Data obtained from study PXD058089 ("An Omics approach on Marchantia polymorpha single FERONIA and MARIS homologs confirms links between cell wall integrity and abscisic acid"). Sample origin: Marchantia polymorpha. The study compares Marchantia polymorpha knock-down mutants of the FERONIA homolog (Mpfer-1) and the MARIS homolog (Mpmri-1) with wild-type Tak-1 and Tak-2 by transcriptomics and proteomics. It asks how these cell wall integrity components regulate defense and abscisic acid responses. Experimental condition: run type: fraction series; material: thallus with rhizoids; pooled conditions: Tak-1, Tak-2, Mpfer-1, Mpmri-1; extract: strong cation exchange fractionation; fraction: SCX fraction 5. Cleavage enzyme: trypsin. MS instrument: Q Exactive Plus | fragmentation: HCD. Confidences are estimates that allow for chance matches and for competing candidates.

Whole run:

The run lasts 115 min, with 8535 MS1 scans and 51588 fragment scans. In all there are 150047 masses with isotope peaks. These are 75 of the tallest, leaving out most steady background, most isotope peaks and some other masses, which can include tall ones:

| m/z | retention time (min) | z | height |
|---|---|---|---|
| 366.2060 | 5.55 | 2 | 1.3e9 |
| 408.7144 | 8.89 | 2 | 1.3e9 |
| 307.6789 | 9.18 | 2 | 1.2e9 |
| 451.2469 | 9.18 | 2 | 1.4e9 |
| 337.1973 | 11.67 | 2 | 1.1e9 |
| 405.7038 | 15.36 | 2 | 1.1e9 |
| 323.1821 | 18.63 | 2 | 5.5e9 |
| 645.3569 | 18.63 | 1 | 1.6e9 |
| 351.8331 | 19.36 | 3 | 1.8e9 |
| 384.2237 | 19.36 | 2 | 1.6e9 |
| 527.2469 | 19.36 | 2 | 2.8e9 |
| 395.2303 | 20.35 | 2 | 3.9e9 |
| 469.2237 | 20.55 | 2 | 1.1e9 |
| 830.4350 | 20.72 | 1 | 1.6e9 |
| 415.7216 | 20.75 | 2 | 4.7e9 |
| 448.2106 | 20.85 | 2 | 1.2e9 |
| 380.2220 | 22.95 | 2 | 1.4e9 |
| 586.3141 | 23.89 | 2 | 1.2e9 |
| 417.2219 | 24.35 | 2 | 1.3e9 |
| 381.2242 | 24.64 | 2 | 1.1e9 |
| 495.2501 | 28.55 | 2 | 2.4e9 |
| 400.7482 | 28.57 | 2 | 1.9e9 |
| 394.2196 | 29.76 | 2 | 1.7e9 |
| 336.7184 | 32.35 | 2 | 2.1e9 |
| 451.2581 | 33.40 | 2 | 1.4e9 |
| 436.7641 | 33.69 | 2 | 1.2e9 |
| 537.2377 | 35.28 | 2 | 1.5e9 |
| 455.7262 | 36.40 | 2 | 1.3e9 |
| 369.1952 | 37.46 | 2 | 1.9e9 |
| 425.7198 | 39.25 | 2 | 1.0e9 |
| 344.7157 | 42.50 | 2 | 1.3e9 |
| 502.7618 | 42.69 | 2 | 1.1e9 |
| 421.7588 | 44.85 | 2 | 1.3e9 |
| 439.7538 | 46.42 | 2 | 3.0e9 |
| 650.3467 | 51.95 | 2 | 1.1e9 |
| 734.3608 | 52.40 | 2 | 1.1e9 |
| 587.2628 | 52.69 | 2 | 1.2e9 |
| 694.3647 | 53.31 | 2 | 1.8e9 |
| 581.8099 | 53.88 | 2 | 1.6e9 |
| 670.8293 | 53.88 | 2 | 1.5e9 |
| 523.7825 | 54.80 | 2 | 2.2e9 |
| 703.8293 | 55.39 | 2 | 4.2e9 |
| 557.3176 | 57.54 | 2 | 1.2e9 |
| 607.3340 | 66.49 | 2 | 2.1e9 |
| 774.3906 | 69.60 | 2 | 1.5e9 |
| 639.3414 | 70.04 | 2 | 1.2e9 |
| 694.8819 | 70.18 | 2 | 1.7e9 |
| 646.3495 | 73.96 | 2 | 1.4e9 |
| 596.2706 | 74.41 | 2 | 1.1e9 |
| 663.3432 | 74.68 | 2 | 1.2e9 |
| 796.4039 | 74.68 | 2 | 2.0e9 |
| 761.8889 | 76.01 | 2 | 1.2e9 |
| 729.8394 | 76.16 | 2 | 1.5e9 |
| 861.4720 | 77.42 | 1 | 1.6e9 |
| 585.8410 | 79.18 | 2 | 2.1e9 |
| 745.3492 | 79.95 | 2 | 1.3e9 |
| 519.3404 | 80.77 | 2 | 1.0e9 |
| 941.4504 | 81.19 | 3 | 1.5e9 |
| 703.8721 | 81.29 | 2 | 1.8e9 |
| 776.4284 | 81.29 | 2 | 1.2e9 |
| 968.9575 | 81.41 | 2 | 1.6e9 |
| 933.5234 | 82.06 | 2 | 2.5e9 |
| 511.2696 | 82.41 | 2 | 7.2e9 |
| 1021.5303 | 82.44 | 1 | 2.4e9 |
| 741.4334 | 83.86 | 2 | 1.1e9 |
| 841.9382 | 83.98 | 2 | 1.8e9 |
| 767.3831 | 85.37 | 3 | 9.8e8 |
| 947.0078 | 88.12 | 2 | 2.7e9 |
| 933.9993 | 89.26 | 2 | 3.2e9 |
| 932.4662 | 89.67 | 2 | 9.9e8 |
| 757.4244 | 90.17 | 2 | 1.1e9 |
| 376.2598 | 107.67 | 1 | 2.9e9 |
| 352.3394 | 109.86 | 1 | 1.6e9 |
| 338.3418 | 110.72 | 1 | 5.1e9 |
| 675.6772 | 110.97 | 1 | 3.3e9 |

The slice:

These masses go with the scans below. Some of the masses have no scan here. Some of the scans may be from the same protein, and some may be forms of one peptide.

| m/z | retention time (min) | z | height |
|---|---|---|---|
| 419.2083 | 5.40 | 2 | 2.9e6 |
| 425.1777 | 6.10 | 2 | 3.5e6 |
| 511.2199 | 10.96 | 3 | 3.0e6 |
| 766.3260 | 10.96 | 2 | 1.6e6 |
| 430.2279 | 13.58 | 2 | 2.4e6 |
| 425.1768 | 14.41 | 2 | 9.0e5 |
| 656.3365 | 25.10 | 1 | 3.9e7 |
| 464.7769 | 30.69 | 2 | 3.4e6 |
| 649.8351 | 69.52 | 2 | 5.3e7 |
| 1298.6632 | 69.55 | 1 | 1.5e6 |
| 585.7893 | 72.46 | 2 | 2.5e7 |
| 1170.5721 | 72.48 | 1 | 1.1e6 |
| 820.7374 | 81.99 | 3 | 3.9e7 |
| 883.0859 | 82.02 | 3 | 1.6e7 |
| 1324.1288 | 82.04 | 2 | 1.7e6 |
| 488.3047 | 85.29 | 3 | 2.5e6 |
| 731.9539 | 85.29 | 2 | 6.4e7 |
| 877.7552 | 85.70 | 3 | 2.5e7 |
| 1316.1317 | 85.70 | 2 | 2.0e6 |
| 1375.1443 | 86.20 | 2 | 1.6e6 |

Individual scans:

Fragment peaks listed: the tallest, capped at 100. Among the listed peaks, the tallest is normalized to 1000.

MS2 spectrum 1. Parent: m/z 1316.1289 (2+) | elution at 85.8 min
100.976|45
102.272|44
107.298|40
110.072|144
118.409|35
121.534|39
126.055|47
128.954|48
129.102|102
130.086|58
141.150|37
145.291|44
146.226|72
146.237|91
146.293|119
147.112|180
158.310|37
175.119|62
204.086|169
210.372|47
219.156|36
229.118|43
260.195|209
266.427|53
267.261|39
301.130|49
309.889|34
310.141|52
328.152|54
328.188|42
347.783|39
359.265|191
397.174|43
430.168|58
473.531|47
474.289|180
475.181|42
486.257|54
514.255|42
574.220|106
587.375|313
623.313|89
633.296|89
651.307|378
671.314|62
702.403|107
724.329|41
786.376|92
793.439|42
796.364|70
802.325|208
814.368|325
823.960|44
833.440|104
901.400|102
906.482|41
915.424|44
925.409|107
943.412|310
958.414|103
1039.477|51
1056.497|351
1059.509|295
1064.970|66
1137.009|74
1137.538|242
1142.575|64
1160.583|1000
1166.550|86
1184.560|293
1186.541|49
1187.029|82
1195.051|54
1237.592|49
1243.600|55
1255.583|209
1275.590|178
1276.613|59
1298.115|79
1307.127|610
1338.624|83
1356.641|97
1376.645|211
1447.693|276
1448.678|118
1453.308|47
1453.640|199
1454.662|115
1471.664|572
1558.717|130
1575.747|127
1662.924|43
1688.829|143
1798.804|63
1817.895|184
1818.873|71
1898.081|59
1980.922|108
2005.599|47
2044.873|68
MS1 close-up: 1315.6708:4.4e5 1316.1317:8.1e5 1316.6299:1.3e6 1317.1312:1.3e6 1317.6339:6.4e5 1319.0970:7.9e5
Fragment matches: {"147.112": "y1", "260.195": "y2", "359.265": "y3", "474.289": "y4", "587.375": "y5", "702.403": "y6", "833.440": "y7", "1160.583": "y10", "1275.590": "y11", "1376.645": "y12", "1447.693": "y13", "1575.747": "y14", "1688.829": "y15", "1817.895": "y16", "1980.922": "y17", "1059.509": "y18^2+", "1137.538": "y20^2+", "1195.051": "y21^2+", "514.255": "b5", "651.307": "b6", "814.368": "b7", "943.412": "b8", "1056.497": "b9", "1184.560": "b10", "1255.583": "b11", "1356.641": "b12", "1471.664": "b13", "1798.804": "b16", "2044.873": "b18", "1137.009": "b20^2+", "1186.541": "b21^2+", "129.102": "y1-H2O", "130.086": "y1-NH3", "1142.575": "y10-H2O", "1558.717": "y14-NH3", "397.174": "b4-H2O", "633.296": "b6-H2O", "796.364": "b7-H2O", "925.409": "b8-H2O", "1166.550": "b10-H2O", "1237.592": "b11-H2O", "1338.624": "b12-H2O", "1453.640": "b13-H2O", "1454.662": "b13-NH3", "486.257": "a5", "623.313": "a6", "786.376": "a7", "1307.127": "precursor-H2O^2+", "229.118": "internal LD", "301.130": "internal HY", "328.188": "internal LDV", "430.168": "internal HYE", "475.181": "internal MDLD", "574.220": "internal PTEMD", "110.072": "imm(H)"}
Likeliest peptide: ELDGVHYELQATDPTEMDLDVIK [near certain]
From: ADF-H domain-containing protein (AXG93_2520s1150, A0A176W3J9)

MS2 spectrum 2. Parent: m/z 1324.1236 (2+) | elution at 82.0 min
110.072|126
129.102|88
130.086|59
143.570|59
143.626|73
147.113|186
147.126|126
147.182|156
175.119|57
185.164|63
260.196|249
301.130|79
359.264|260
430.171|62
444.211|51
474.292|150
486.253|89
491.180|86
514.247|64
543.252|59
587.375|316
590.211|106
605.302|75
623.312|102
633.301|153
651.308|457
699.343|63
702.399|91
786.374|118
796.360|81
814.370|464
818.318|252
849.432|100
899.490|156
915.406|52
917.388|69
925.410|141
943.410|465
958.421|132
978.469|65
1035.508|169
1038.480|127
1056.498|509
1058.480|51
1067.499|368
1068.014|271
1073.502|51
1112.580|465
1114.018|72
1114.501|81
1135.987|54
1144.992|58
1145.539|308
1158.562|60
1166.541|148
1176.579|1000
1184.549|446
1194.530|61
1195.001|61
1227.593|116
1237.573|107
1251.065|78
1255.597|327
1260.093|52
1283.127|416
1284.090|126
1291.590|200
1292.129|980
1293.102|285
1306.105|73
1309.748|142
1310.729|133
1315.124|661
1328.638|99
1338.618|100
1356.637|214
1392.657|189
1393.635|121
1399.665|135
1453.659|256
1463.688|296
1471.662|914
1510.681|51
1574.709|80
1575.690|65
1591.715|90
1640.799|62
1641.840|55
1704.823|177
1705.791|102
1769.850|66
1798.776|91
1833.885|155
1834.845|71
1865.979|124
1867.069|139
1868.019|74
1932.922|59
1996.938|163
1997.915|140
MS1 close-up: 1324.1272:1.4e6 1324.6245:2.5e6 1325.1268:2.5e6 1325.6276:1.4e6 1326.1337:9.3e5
Relative to scan 1, the neutral mass is about 15.99 Da heavier. The peaks in common include scan 1's b12, b13, y1, y2, y3, y4, y5 and y6. Moved by the same mass, divided by the ion's charge: that scan's b20^2+ to 1144.992, b21^2+ to 1194.530, y7 to 849.432, y10 to 1176.579, y11 to 1291.590.
Fragment matches: {"147.113": "y1", "260.196": "y2", "359.264": "y3", "474.292": "y4", "587.375": "y5", "702.399": "y6", "849.432": "y7", "978.469": "y8", "1176.579": "y10", "1291.590": "y11", "1392.657": "y12", "1463.688": "y13", "1704.823": "y15", "1833.885": "y16", "1996.938": "y17", "1067.499": "y18^2+", "1145.539": "y20^2+", "514.247": "b5", "651.308": "b6", "814.370": "b7", "943.410": "b8", "1056.498": "b9", "1184.549": "b10", "1255.597": "b11", "1356.637": "b12", "1471.662": "b13", "1144.992": "b20^2+", "1194.530": "b21^2+", "1251.065": "b22^2+", "129.102": "y1-H2O", "130.086": "y1-NH3", "1112.580": "y10-CH4SO", "1158.562": "y10-H2O", "1574.709": "y14-NH3", "1035.508": "y18-CH4SO^2+", "1058.480": "y18-H2O^2+", "633.301": "b6-H2O", "796.360": "b7-H2O", "925.410": "b8-H2O", "1038.480": "b9-H2O", "1166.541": "b10-H2O", "1237.573": "b11-H2O", "1338.618": "b12-H2O", "1453.659": "b13-H2O", "1135.987": "b20-H2O^2+", "486.253": "a5", "623.312": "a6", "786.374": "a7", "1227.593": "a11", "1328.638": "a12", "1292.129": "precursor-CH4SO^2+", "1315.124": "precursor-H2O^2+", "301.130": "internal HY", "430.171": "internal HYE", "491.180": "internal M[Oxidation]DLD", "543.252": "internal HYEL", "590.211": "internal PTEM[Oxidation]D", "110.072": "imm(H)"}
Likeliest peptide: ELDGVHYELQATDPTEM[Oxidation]DLDVIK [near certain]
From: ADF-H domain-containing protein (AXG93_2520s1150, A0A176W3J9)

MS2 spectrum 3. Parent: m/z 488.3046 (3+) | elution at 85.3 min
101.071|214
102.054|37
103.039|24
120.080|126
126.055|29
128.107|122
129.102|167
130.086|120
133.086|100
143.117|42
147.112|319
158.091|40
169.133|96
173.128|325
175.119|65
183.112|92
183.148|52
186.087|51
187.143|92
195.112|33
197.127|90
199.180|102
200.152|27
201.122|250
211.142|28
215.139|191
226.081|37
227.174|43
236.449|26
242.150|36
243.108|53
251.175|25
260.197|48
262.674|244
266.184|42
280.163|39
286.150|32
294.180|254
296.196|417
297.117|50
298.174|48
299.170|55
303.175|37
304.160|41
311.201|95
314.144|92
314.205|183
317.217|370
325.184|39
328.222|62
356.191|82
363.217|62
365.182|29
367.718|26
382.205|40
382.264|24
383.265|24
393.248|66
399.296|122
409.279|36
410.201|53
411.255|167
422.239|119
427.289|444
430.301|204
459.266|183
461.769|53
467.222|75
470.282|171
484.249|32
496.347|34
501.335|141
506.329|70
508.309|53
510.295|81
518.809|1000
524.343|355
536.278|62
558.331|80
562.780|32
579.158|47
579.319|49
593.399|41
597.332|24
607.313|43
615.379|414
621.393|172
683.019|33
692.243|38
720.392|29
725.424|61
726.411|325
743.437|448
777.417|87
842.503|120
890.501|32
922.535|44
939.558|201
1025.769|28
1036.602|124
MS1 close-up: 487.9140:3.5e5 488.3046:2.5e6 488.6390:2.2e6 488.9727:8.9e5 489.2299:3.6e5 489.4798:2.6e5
Fragment matches: {"147.112": "y1", "260.197": "y2", "317.217": "y3", "430.301": "y4", "501.335": "y5", "251.175": "y5^2+", "615.379": "y6", "743.437": "y7", "842.503": "y8", "939.558": "y9", "470.282": "y9^2+", "1036.602": "y10", "518.809": "y10^2+", "201.122": "b2", "314.205": "b3", "427.289": "b4", "524.343": "b5", "621.393": "b6", "129.102": "y1-H2O", "130.086": "y1-NH3", "726.411": "y7-NH3", "922.535": "y9-NH3", "461.769": "y9-NH3^2+", "510.295": "y10-NH3^2+", "183.112": "b2-H2O", "296.196": "b3-H2O", "409.279": "b4-H2O", "506.329": "b5-H2O", "173.128": "a2", "399.296": "a4", "496.347": "a5", "593.399": "a6", "158.091": "internal NA-CO", "169.133": "internal PV-CO", "183.148": "internal LP-CO", "186.087": "internal NA", "187.143": "internal TL-CO", "195.112": "internal PP", "197.127": "internal PV", "199.180": "internal LL-CO", "211.142": "internal LP", "215.139": "internal TL", "227.174": "internal LL", "242.150": "internal AIG", "243.108": "internal QN", "294.180": "internal PPV", "299.170": "internal NAI", "314.144": "internal QNA", "325.184": "internal PVQ", "328.222": "internal TLL", "356.191": "internal NAIG", "422.239": "internal PPVQ", "536.278": "internal PPVQN", "607.313": "internal PPVQNA", "101.071": "imm(Q)"}
Likeliest peptide: VTLLPPVQNAIGIK [near certain]
From: NmrA-like domain-containing protein (AXG93_1487s1260, A0A176WN54)

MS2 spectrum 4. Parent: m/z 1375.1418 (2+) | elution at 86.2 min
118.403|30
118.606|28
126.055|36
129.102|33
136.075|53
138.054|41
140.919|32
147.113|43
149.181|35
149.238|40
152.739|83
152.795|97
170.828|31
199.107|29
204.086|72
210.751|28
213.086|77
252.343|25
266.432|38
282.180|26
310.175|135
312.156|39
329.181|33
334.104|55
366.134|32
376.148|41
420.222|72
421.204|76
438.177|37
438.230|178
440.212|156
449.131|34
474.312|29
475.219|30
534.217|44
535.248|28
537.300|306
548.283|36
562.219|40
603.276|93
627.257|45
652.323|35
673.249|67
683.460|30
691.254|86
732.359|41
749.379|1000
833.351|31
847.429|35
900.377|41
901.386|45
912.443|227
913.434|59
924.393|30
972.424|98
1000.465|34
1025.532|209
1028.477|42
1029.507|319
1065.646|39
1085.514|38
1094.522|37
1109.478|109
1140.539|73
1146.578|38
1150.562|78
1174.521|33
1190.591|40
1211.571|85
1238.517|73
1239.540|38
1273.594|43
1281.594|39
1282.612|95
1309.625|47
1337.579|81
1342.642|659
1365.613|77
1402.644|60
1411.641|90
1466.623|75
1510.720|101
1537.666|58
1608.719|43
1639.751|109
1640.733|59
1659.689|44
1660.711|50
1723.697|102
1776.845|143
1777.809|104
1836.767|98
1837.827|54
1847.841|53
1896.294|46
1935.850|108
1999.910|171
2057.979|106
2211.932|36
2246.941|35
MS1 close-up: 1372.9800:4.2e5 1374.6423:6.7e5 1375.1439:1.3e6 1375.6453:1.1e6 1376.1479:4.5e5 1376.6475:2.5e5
Fragment matches: {"147.113": "y1", "310.175": "y2", "438.230": "y3", "537.300": "y4", "652.323": "y5", "749.379": "y6", "912.443": "y7", "1025.532": "y8", "1140.539": "y9", "1211.571": "y10", "1282.612": "y11", "1411.641": "y12", "1510.720": "y13", "1639.751": "y14", "1776.845": "y15", "1847.841": "y16", "2057.979": "y18", "1029.507": "y18^2+", "1150.562": "y20^2+", "1281.594": "y22^2+", "334.104": "b3", "449.131": "b4", "562.219": "b5", "691.254": "b6", "901.386": "b8", "972.424": "b9", "1109.478": "b10", "1238.517": "b11", "1337.579": "b12", "1466.623": "b13", "1537.666": "b14", "1608.719": "b15", "1723.697": "b16", "1999.910": "b18", "1000.465": "b18^2+", "2211.932": "b20", "129.102": "y1-H2O", "420.222": "y3-H2O", "421.204": "y3-NH3", "732.359": "y6-NH3", "1085.514": "y19-NH3^2+", "627.257": "b6-CH4SO", "673.249": "b6-H2O", "1174.521": "b11-CH4SO", "1273.594": "b12-CH4SO", "534.217": "a5", "1365.613": "precursor-H2O^2+", "213.086": "internal PD", "282.180": "internal PLA", "376.148": "internal M[Oxidation]DL", "440.212": "internal PDVQ", "603.276": "internal PDVQY", "136.075": "imm(Y)"}
Likeliest peptide: GEM[Oxidation]DLEPLAHEVEAADLYPDVQYK with an M+1 precursor [near certain]
From: NmrA-like domain-containing protein (AXG93_1487s1260, A0A176WN54)

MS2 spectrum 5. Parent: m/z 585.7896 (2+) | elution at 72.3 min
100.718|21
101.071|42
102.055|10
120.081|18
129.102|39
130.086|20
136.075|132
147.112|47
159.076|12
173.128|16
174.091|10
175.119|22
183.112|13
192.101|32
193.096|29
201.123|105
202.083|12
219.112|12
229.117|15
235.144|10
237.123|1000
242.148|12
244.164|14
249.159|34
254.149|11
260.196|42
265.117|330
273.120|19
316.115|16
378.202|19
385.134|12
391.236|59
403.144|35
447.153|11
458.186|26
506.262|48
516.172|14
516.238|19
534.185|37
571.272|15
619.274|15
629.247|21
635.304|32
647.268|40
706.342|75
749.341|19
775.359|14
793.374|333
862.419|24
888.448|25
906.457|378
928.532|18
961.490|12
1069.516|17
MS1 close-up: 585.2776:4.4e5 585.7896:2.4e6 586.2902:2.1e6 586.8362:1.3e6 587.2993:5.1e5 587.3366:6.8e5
Fragment matches: {"147.112": "y1", "260.196": "y2", "391.236": "y3", "506.262": "y4", "635.304": "y5", "706.342": "y6", "793.374": "y7", "906.457": "y8", "1069.516": "y9", "265.117": "b2", "378.202": "b3", "129.102": "y1-H2O", "130.086": "y1-NH3", "775.359": "y7-H2O", "888.448": "y8-H2O", "237.123": "a2", "159.076": "internal SA", "173.128": "internal LS-CO", "183.112": "internal LS-H2O", "201.123": "internal LS", "316.115": "internal AED", "403.144": "internal SAED", "447.153": "internal AEDM", "102.055": "imm(E)", "136.075": "imm(Y)"}
Likeliest peptide: TYLSAEDMLK [near certain]
From: NmrA-like domain-containing protein (AXG93_1487s1260, A0A176WN54)

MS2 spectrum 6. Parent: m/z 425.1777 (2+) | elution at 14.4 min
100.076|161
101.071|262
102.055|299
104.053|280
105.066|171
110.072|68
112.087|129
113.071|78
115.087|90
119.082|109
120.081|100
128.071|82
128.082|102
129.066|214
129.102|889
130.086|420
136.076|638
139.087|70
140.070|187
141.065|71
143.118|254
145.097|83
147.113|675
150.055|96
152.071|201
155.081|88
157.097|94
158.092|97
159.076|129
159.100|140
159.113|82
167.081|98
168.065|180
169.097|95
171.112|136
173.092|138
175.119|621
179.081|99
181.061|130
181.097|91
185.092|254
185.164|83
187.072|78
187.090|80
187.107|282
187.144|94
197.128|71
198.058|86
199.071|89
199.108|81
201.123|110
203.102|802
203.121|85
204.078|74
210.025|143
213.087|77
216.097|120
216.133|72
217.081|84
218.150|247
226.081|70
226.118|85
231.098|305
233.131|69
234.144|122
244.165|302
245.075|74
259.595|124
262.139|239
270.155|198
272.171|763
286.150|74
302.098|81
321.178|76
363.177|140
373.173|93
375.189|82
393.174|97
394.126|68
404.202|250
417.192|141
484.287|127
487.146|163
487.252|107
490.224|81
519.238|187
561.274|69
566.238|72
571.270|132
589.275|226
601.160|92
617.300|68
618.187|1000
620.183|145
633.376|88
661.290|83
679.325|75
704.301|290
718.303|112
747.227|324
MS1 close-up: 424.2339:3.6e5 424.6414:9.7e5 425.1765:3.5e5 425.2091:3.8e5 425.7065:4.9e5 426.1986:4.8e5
Fragment matches: {"147.113": "y1", "234.144": "y2", "321.178": "y3", "571.270": "y5", "718.303": "y6", "129.102": "y1-H2O", "130.086": "y1-NH3", "216.133": "y2-H2O", "104.053": "imm(M)", "136.076": "imm(Y)"}
Likeliest peptide: MM[Oxidation]YSSSK [likely]; alternatively M[Oxidation]MYSSSK [long shot]
From: ADF-H domain-containing protein (AXG93_2520s1150, A0A176W3J9)

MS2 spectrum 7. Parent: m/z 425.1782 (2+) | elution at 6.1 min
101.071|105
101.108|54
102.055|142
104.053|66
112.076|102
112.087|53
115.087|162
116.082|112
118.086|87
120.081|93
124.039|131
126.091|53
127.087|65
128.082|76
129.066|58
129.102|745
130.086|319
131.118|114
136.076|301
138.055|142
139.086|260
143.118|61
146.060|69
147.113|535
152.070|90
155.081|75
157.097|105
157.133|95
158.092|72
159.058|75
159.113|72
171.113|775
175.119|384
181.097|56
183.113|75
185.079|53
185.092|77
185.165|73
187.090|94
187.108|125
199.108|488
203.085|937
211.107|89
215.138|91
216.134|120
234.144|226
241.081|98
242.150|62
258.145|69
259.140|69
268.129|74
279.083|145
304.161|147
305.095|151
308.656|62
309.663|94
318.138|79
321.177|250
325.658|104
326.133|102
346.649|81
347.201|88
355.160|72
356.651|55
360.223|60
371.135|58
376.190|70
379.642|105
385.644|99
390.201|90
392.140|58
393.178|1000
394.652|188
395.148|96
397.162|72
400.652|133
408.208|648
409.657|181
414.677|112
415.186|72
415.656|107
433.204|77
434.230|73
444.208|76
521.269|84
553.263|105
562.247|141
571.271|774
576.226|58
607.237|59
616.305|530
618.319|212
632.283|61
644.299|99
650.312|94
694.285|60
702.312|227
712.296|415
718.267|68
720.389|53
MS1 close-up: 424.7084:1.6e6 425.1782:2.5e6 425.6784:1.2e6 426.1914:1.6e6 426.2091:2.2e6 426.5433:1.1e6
Fragment matches: {"147.113": "y1", "234.144": "y2", "321.177": "y3", "408.208": "y4", "571.271": "y5", "702.312": "y6", "279.083": "b2", "129.102": "y1-H2O", "130.086": "y1-NH3", "216.134": "y2-H2O", "390.201": "y4-H2O", "553.263": "y5-H2O", "393.178": "precursor-CH4SO^2+", "101.108": "imm(K)", "104.053": "imm(M)", "136.076": "imm(Y)"}
Likeliest peptide: M[Oxidation]MYSSSK [near certain]
From: ADF-H domain-containing protein (AXG93_2520s1150, A0A176W3J9)

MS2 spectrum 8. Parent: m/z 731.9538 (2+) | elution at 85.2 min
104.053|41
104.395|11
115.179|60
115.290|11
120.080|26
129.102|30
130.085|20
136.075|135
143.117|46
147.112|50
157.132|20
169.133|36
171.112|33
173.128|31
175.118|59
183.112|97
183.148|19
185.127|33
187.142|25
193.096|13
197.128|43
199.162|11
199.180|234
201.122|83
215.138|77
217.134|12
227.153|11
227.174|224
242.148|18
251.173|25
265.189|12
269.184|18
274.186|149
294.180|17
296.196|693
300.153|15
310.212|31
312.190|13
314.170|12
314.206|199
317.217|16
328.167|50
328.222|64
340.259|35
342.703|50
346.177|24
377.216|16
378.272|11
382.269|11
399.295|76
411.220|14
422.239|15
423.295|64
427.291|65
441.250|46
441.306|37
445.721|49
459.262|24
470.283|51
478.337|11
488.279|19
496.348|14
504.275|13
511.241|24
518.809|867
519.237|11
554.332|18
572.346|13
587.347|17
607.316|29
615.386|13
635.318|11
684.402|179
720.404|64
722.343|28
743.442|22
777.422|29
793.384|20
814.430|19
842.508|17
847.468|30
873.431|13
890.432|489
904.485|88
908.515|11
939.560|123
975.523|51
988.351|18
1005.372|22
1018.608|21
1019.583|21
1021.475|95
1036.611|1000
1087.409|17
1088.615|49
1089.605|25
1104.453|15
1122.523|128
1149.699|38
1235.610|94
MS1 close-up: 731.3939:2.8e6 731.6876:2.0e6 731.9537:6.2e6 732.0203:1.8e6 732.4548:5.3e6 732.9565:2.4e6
The same neutral mass as scan 3, at another charge and at about the same time. Shared peaks include scan 3's y3, y6, y7, y8, y9, y9^2+, y10 and y10^2+.
Fragment matches: {"147.112": "y1", "317.217": "y3", "615.386": "y6", "743.442": "y7", "842.508": "y8", "939.560": "y9", "470.283": "y9^2+", "1036.611": "y10", "518.809": "y10^2+", "1149.699": "y11", "201.122": "b2", "314.206": "b3", "427.291": "b4", "129.102": "y1-H2O", "130.085": "y1-NH3", "1019.583": "y10-NH3", "183.112": "b2-H2O", "296.196": "b3-H2O", "173.128": "a2", "399.295": "a4", "157.132": "internal AI-CO", "169.133": "internal PV-CO", "185.127": "internal AI", "187.142": "internal TL-CO", "197.128": "internal PV", "199.180": "internal LL-CO", "215.138": "internal TL", "227.174": "internal LL", "242.148": "internal AIG", "294.180": "internal PPV", "310.212": "internal TLL-H2O", "328.222": "internal TLL", "422.239": "internal PPVQ", "607.316": "internal PPVQNA"}
Likeliest peptide: VTLLPPVQNAIGIK [near certain]
From: NmrA-like domain-containing protein (AXG93_1487s1260, A0A176WN54)
Further peaks fit a co-eluting peptide: GLEEC[Carbamidomethyl]MNNGVLAGYPVVDVR, 3+, precursor 731.35. Ions: b2 171.112, y1 175.118, y2 274.186, b3 300.153, y4 488.279, y5 587.347, y6 684.402, y7 847.468, y8 904.485, y9 975.523, b9 1005.372

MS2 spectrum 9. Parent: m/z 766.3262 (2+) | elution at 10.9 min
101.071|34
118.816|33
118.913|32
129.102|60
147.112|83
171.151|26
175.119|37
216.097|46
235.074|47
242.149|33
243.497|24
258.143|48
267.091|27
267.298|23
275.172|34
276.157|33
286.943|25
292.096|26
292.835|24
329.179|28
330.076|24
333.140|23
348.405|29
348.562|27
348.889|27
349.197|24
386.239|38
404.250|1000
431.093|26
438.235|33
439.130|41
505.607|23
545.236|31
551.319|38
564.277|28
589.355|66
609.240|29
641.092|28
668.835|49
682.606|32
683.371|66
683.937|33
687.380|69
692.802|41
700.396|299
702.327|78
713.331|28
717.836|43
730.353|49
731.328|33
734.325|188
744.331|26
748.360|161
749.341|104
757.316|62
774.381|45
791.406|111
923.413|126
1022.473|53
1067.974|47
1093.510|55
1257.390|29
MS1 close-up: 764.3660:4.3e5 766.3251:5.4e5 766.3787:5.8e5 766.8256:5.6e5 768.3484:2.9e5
Fragment matches: {"147.112": "y1", "276.157": "y2", "404.250": "y3", "564.277": "y4", "923.413": "y7", "1022.473": "y8", "1093.510": "y9", "692.802": "y12^2+", "235.074": "b2", "292.096": "b3", "439.130": "b4", "609.240": "b6", "129.102": "y1-H2O", "258.143": "y2-H2O", "386.239": "y3-H2O", "545.236": "b6-CH4SO", "734.325": "precursor-CH4SO^2+", "757.316": "precursor-H2O^2+"}
Likeliest peptide: M[Oxidation]SGM[Oxidation]AVTEEC[Carbamidomethyl]KEK [near certain]
From: ADF-H domain-containing protein (AXG93_2520s1150, A0A176W3J9)

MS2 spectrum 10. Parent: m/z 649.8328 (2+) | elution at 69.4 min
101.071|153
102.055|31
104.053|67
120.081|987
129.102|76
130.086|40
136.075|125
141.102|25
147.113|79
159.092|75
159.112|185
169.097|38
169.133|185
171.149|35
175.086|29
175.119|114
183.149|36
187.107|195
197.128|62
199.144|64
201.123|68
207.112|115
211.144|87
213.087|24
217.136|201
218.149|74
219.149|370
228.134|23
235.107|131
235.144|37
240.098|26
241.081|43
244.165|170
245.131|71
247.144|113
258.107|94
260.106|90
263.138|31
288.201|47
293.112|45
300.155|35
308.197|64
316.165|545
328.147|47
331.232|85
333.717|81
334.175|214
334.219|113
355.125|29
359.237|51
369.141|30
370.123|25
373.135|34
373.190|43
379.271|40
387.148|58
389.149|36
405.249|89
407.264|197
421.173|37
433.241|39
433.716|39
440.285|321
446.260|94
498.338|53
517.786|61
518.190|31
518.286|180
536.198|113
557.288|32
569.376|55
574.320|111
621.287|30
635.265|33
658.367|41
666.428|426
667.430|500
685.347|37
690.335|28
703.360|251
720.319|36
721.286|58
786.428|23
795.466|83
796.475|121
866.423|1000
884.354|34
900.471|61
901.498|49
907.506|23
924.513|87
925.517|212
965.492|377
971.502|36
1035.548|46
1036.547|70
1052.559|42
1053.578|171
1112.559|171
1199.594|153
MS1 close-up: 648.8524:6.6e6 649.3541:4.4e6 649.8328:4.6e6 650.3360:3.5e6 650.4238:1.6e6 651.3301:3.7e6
Fragment matches: {"147.113": "y1", "218.149": "y2", "331.232": "y3", "446.260": "y4", "574.320": "y5", "703.360": "y6", "866.423": "y7", "433.716": "y7^2+", "965.492": "y8", "1112.559": "y9", "1199.594": "y10", "187.107": "b2", "334.175": "b3", "433.241": "b4", "129.102": "y1-H2O", "130.086": "y1-NH3", "201.123": "y2-NH3", "557.288": "y5-NH3", "685.347": "y6-H2O", "169.097": "b2-H2O", "316.165": "b3-H2O", "159.112": "a2", "405.249": "a4", "207.112": "internal SF-CO", "219.149": "internal FV-CO", "235.107": "internal SF", "235.144": "internal VY-CO", "240.098": "internal EQ-H2O", "247.144": "internal FV", "258.107": "internal EQ", "263.138": "internal VY", "293.112": "internal YE", "300.155": "internal DIA", "355.125": "internal EQD-H2O", "373.135": "internal EQD", "421.173": "internal YEQ", "536.198": "internal YEQD", "101.071": "imm(Q)", "102.055": "imm(E)", "120.081": "imm(F)", "136.075": "imm(Y)"}
Likeliest peptide: VSFVYEQDIAK [near certain]
From: NmrA-like domain-containing protein (AXG93_1487s1260, A0A176WN54)
Further peaks fit a co-eluting peptide: IMQEEPPLALR, 2+, precursor 648.85. Ions: y1 175.119, b2 245.131, y2 288.201, y3 359.237, b3 373.190, y5 569.376, y6 666.428, y7 795.466, y8 924.513

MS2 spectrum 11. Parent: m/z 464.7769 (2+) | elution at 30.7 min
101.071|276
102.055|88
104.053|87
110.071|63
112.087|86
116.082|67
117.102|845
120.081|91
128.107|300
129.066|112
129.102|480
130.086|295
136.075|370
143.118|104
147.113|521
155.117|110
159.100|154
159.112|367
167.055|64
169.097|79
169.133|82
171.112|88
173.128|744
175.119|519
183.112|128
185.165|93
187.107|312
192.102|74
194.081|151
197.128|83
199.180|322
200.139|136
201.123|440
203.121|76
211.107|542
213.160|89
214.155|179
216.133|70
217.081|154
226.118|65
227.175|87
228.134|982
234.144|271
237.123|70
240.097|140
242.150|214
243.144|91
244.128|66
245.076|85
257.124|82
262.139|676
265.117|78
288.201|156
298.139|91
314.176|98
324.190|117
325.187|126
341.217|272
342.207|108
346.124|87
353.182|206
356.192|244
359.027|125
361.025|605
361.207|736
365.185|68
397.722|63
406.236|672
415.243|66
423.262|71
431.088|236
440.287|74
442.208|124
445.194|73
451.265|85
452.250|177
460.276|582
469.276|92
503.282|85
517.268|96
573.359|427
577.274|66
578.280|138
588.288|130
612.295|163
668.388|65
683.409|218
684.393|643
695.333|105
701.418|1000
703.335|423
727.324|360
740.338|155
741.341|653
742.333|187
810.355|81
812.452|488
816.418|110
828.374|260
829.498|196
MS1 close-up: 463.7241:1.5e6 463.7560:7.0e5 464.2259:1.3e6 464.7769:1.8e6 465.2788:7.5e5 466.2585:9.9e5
Fragment matches: {"147.113": "y1", "262.139": "y2", "361.207": "y3", "460.276": "y4", "573.359": "y5", "701.418": "y6", "415.243": "y7^2+", "228.134": "b2", "356.192": "b3", "469.276": "b4", "129.102": "y1-H2O", "130.086": "y1-NH3", "244.128": "y2-H2O", "683.409": "y6-H2O", "684.393": "y6-NH3", "342.207": "y6-H2O^2+", "812.452": "y7-NH3", "406.236": "y7-H2O^2+", "211.107": "b2-NH3", "451.265": "b4-H2O", "452.250": "b4-NH3", "200.139": "a2", "341.217": "internal QIV", "440.287": "internal QIVV", "101.071": "imm(Q)"}
Likeliest peptide: VQQIVVDK [near certain]
From: ADF-H domain-containing protein (AXG93_2520s1150, A0A176W3J9)

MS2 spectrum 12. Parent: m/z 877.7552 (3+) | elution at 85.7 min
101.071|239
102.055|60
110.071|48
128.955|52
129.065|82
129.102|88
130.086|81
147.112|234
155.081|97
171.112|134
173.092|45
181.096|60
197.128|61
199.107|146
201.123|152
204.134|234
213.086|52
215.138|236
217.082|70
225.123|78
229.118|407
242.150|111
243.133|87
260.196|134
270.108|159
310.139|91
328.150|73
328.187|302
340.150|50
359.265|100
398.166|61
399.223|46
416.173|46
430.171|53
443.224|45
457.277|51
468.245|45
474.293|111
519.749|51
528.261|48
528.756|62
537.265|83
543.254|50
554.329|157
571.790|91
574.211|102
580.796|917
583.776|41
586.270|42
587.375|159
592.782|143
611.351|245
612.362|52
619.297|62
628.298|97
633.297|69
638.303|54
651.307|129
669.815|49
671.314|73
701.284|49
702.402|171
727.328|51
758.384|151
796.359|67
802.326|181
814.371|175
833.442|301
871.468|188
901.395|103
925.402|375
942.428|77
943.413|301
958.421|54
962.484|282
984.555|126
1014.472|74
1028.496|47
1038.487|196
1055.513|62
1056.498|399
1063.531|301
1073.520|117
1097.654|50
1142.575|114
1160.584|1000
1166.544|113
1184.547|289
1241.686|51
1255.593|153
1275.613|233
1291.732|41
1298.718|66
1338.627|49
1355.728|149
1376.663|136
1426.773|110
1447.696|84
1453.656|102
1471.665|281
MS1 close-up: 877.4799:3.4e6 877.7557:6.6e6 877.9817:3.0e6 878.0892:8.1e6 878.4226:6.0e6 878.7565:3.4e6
The same neutral mass as scan 1, in a different charge state and at about the same time. Shared peaks include that scan's y4, y5, y6, y7, y10, y11, y12 and y13.
Fragment matches: {"147.112": "y1", "260.196": "y2", "359.265": "y3", "474.293": "y4", "587.375": "y5", "702.402": "y6", "833.442": "y7", "962.484": "y8", "1063.531": "y9", "1160.584": "y10", "580.796": "y10^2+", "1275.613": "y11", "638.303": "y11^2+", "1376.663": "y12", "1447.696": "y13", "243.133": "b2", "651.307": "b6", "814.371": "b7", "943.413": "b8", "1056.498": "b9", "528.756": "b9^2+", "1184.547": "b10", "592.782": "b10^2+", "1255.593": "b11", "628.298": "b11^2+", "1471.665": "b13", "129.102": "y1-H2O", "130.086": "y1-NH3", "1142.575": "y10-H2O", "571.790": "y10-H2O^2+", "225.123": "b2-H2O", "340.150": "b3-H2O", "633.297": "b6-H2O", "796.359": "b7-H2O", "925.402": "b8-H2O", "1038.487": "b9-H2O", "519.749": "b9-H2O^2+", "1166.544": "b10-H2O", "583.776": "b10-H2O^2+", "619.297": "b11-H2O^2+", "1338.627": "b12-H2O", "669.815": "b12-H2O^2+", "1453.656": "b13-H2O", "727.328": "b13-H2O^2+", "102.055": "a1", "215.138": "a2", "1028.496": "a9", "155.081": "internal AT-H2O", "171.112": "internal PT-CO", "173.092": "internal AT", "181.096": "internal PT-H2O", "199.107": "internal PT", "213.086": "internal DP", "217.082": "internal TD", "242.150": "internal LQ", "310.139": "internal PTE-H2O", "328.150": "internal PTE", "430.171": "internal HYE", "543.254": "internal HYEL", "101.071": "imm(Q)", "110.071": "imm(H)"}
Likeliest peptide: ELDGVHYELQATDPTEMDLDVIK [near certain]
From: ADF-H domain-containing protein (AXG93_2520s1150, A0A176W3J9)
Further peaks fit a co-eluting peptide: DLVAGGGSLLLM[Oxidation]GPPGVGK, 2+, precursor 877.49. Ions: y2 204.134, b2 229.118, b3 328.187, b4 399.223, y5 457.277, y6 554.329, y7 611.351, y8 758.384, y9 871.468, y10 984.555, y13 1241.686, y14 1298.718, y15 1355.728, y16 1426.773

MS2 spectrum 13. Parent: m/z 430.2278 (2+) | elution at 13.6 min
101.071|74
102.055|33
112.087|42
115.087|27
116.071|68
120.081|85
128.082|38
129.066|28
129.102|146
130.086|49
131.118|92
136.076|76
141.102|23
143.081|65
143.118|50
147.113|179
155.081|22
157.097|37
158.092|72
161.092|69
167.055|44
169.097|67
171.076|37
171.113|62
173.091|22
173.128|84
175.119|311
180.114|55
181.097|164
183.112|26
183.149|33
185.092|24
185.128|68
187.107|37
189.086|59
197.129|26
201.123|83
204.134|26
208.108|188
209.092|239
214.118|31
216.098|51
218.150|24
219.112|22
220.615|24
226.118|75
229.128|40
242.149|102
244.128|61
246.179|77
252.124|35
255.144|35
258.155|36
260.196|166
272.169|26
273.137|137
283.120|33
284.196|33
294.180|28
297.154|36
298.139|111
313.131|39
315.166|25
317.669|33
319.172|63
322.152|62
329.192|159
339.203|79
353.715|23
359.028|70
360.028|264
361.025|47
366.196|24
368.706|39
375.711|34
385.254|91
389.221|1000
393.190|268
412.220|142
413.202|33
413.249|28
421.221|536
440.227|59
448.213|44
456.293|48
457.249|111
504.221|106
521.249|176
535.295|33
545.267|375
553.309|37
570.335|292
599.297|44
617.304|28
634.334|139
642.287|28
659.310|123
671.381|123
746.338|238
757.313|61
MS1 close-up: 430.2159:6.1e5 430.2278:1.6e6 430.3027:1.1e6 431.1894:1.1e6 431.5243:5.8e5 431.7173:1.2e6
Fragment matches: {"175.119": "y1", "322.152": "y2", "393.190": "y3", "521.249": "y4", "242.149": "b2", "339.203": "b3", "158.092": "y1-NH3", "258.155": "y2-CH4SO", "329.192": "y3-CH4SO", "457.249": "y4-CH4SO", "504.221": "y4-NH3", "421.221": "precursor-H2O^2+", "101.071": "imm(Q)", "112.087": "imm(R-NH3)"}
Likeliest peptide: LQPQAM[Oxidation]R [toss-up]
From: Fungal lipase-type domain-containing protein (AXG93_242s1070, A0A176VPZ4), if the peptide is right

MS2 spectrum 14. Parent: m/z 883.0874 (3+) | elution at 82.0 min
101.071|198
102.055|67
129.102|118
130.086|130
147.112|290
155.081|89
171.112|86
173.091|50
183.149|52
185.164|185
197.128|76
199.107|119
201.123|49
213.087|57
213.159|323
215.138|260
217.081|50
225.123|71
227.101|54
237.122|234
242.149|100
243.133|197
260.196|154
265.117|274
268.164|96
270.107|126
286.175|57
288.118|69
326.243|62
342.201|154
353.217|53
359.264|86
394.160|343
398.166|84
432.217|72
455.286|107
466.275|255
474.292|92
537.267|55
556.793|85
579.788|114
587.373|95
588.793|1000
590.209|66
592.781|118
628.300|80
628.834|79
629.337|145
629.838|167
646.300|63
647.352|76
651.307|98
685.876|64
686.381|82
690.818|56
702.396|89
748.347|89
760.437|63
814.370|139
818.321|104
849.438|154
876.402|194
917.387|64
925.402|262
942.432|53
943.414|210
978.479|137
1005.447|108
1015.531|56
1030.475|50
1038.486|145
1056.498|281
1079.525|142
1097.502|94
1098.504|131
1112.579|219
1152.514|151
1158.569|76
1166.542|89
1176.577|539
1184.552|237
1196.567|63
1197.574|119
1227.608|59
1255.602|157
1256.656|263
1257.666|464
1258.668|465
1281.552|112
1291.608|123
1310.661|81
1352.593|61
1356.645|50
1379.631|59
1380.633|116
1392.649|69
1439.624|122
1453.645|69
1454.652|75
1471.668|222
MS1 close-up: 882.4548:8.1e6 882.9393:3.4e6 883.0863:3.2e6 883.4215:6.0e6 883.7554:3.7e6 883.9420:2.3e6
Same neutral mass as scan 2, at another charge and at about the same time. The peaks in common include scan 2's y4, y5, y6, y7, y8, y10, y11 and y12.
Fragment matches: {"147.112": "y1", "260.196": "y2", "359.264": "y3", "474.292": "y4", "587.373": "y5", "702.396": "y6", "849.438": "y7", "978.479": "y8", "1079.525": "y9", "1176.577": "y10", "588.793": "y10^2+", "1291.608": "y11", "646.300": "y11^2+", "1392.649": "y12", "243.133": "b2", "651.307": "b6", "814.370": "b7", "943.414": "b8", "1056.498": "b9", "1184.552": "b10", "592.781": "b10^2+", "1255.602": "b11", "628.300": "b11^2+", "1356.645": "b12", "1471.668": "b13", "129.102": "y1-H2O", "130.086": "y1-NH3", "1015.531": "y9-CH4SO", "1112.579": "y10-CH4SO", "1158.569": "y10-H2O", "556.793": "y10-CH4SO^2+", "579.788": "y10-H2O^2+", "1227.608": "y11-CH4SO", "225.123": "b2-H2O", "925.402": "b8-H2O", "1038.486": "b9-H2O", "1166.542": "b10-H2O", "1453.645": "b13-H2O", "1454.652": "b13-NH3", "102.055": "a1", "215.138": "a2", "155.081": "internal AT-H2O", "171.112": "internal PT-CO", "173.091": "internal AT", "185.164": "internal VI-CO", "199.107": "internal PT", "213.087": "internal DP", "213.159": "internal VI", "217.081": "internal TD", "242.149": "internal LQ", "270.107": "internal ATD-H2O", "288.118": "internal ATD", "590.209": "internal PTEM[Oxidation]D", "101.071": "imm(Q)"}
Likeliest peptide: ELDGVHYELQATDPTEM[Oxidation]DLDVIK [near certain]
From: ADF-H domain-containing protein (AXG93_2520s1150, A0A176W3J9)
Further peaks fit a co-eluting peptide: IEVIIVGDDC[Carbamidomethyl]ALPPPR, 2+, precursor 882.47. Ions: b3 342.201, b4 455.286, y4 466.275, y10 1097.502, y11 1196.567

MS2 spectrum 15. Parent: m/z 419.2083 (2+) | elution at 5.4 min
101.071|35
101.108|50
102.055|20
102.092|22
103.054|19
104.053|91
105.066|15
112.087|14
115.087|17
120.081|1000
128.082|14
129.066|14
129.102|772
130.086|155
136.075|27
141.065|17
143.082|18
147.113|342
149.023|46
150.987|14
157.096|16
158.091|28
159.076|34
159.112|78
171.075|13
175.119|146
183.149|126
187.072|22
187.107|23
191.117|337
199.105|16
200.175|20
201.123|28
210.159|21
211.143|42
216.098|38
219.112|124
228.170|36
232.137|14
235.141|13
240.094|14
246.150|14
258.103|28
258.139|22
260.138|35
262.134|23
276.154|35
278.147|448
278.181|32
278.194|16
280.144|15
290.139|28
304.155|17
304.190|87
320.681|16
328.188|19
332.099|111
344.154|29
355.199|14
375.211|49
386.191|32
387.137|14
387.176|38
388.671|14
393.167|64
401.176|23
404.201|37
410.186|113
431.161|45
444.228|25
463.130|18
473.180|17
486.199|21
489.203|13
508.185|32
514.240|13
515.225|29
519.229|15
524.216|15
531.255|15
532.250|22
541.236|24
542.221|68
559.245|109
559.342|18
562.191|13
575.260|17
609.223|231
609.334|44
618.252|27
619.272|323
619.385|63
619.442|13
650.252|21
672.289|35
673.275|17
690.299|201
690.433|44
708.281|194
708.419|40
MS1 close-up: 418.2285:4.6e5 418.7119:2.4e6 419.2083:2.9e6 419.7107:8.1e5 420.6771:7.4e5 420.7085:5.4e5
Fragment matches: no ion series assigned
Likeliest peptide: none found

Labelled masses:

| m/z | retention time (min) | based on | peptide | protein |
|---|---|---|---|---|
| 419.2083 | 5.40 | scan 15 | unknown | - |
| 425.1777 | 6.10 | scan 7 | M[Oxidation]MYSSSK | ADF-H domain-containing protein (A0A176W3J9) |
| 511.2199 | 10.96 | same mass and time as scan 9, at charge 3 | M[Oxidation]SGM[Oxidation]AVTEEC[Carbamidomethyl]KEK | ADF-H domain-containing protein (A0A176W3J9) |
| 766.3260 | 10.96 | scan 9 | M[Oxidation]SGM[Oxidation]AVTEEC[Carbamidomethyl]KEK | ADF-H domain-containing protein (A0A176W3J9) |
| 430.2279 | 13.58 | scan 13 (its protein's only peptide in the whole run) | LQPQAM[Oxidation]R (only a guess) | Fungal lipase-type domain-containing protein (A0A176VPZ4), if the peptide is right (rests on one peptide) |
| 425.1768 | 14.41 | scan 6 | MM[Oxidation]YSSSK (site uncertain) | ADF-H domain-containing protein (A0A176W3J9) |
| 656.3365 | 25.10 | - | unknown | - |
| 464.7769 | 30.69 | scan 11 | VQQIVVDK | ADF-H domain-containing protein (A0A176W3J9) |
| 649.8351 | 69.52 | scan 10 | VSFVYEQDIAK | NmrA-like domain-containing protein (A0A176WN54) |
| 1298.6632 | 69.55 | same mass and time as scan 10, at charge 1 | VSFVYEQDIAK | NmrA-like domain-containing protein (A0A176WN54) |
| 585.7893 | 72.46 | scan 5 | TYLSAEDMLK | NmrA-like domain-containing protein (A0A176WN54) |
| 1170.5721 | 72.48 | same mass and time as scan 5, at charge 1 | TYLSAEDMLK | NmrA-like domain-containing protein (A0A176WN54) |
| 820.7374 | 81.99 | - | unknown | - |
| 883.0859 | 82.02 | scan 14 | ELDGVHYELQATDPTEM[Oxidation]DLDVIK | ADF-H domain-containing protein (A0A176W3J9) |
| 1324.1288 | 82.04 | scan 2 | ELDGVHYELQATDPTEM[Oxidation]DLDVIK | ADF-H domain-containing protein (A0A176W3J9) |
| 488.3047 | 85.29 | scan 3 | VTLLPPVQNAIGIK | NmrA-like domain-containing protein (A0A176WN54) |
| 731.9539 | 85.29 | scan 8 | VTLLPPVQNAIGIK | NmrA-like domain-containing protein (A0A176WN54) |
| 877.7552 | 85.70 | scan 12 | ELDGVHYELQATDPTEMDLDVIK | ADF-H domain-containing protein (A0A176W3J9) |
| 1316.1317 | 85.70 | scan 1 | ELDGVHYELQATDPTEMDLDVIK | ADF-H domain-containing protein (A0A176W3J9) |
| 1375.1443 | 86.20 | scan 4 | GEM[Oxidation]DLEPLAHEVEAADLYPDVQYK with an M+1 precursor | NmrA-like domain-containing protein (A0A176WN54) |

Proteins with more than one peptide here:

- Scans 1, 2, 6, 7, 9, 11, 12 and 14: 4 peptides of ADF-H domain-containing protein (AXG93_2520s1150, A0A176W3J9). These scans cover residues 5-17, 38-45, 101-107 and 113-135 of its 242 residues.
- Scans 3, 4, 5, 8 and 10: 4 peptides of NmrA-like domain-containing protein (AXG93_1487s1260, A0A176WN54). These scans cover residues 121-134, 187-197, 242-251 and 281-304 of its 314 residues.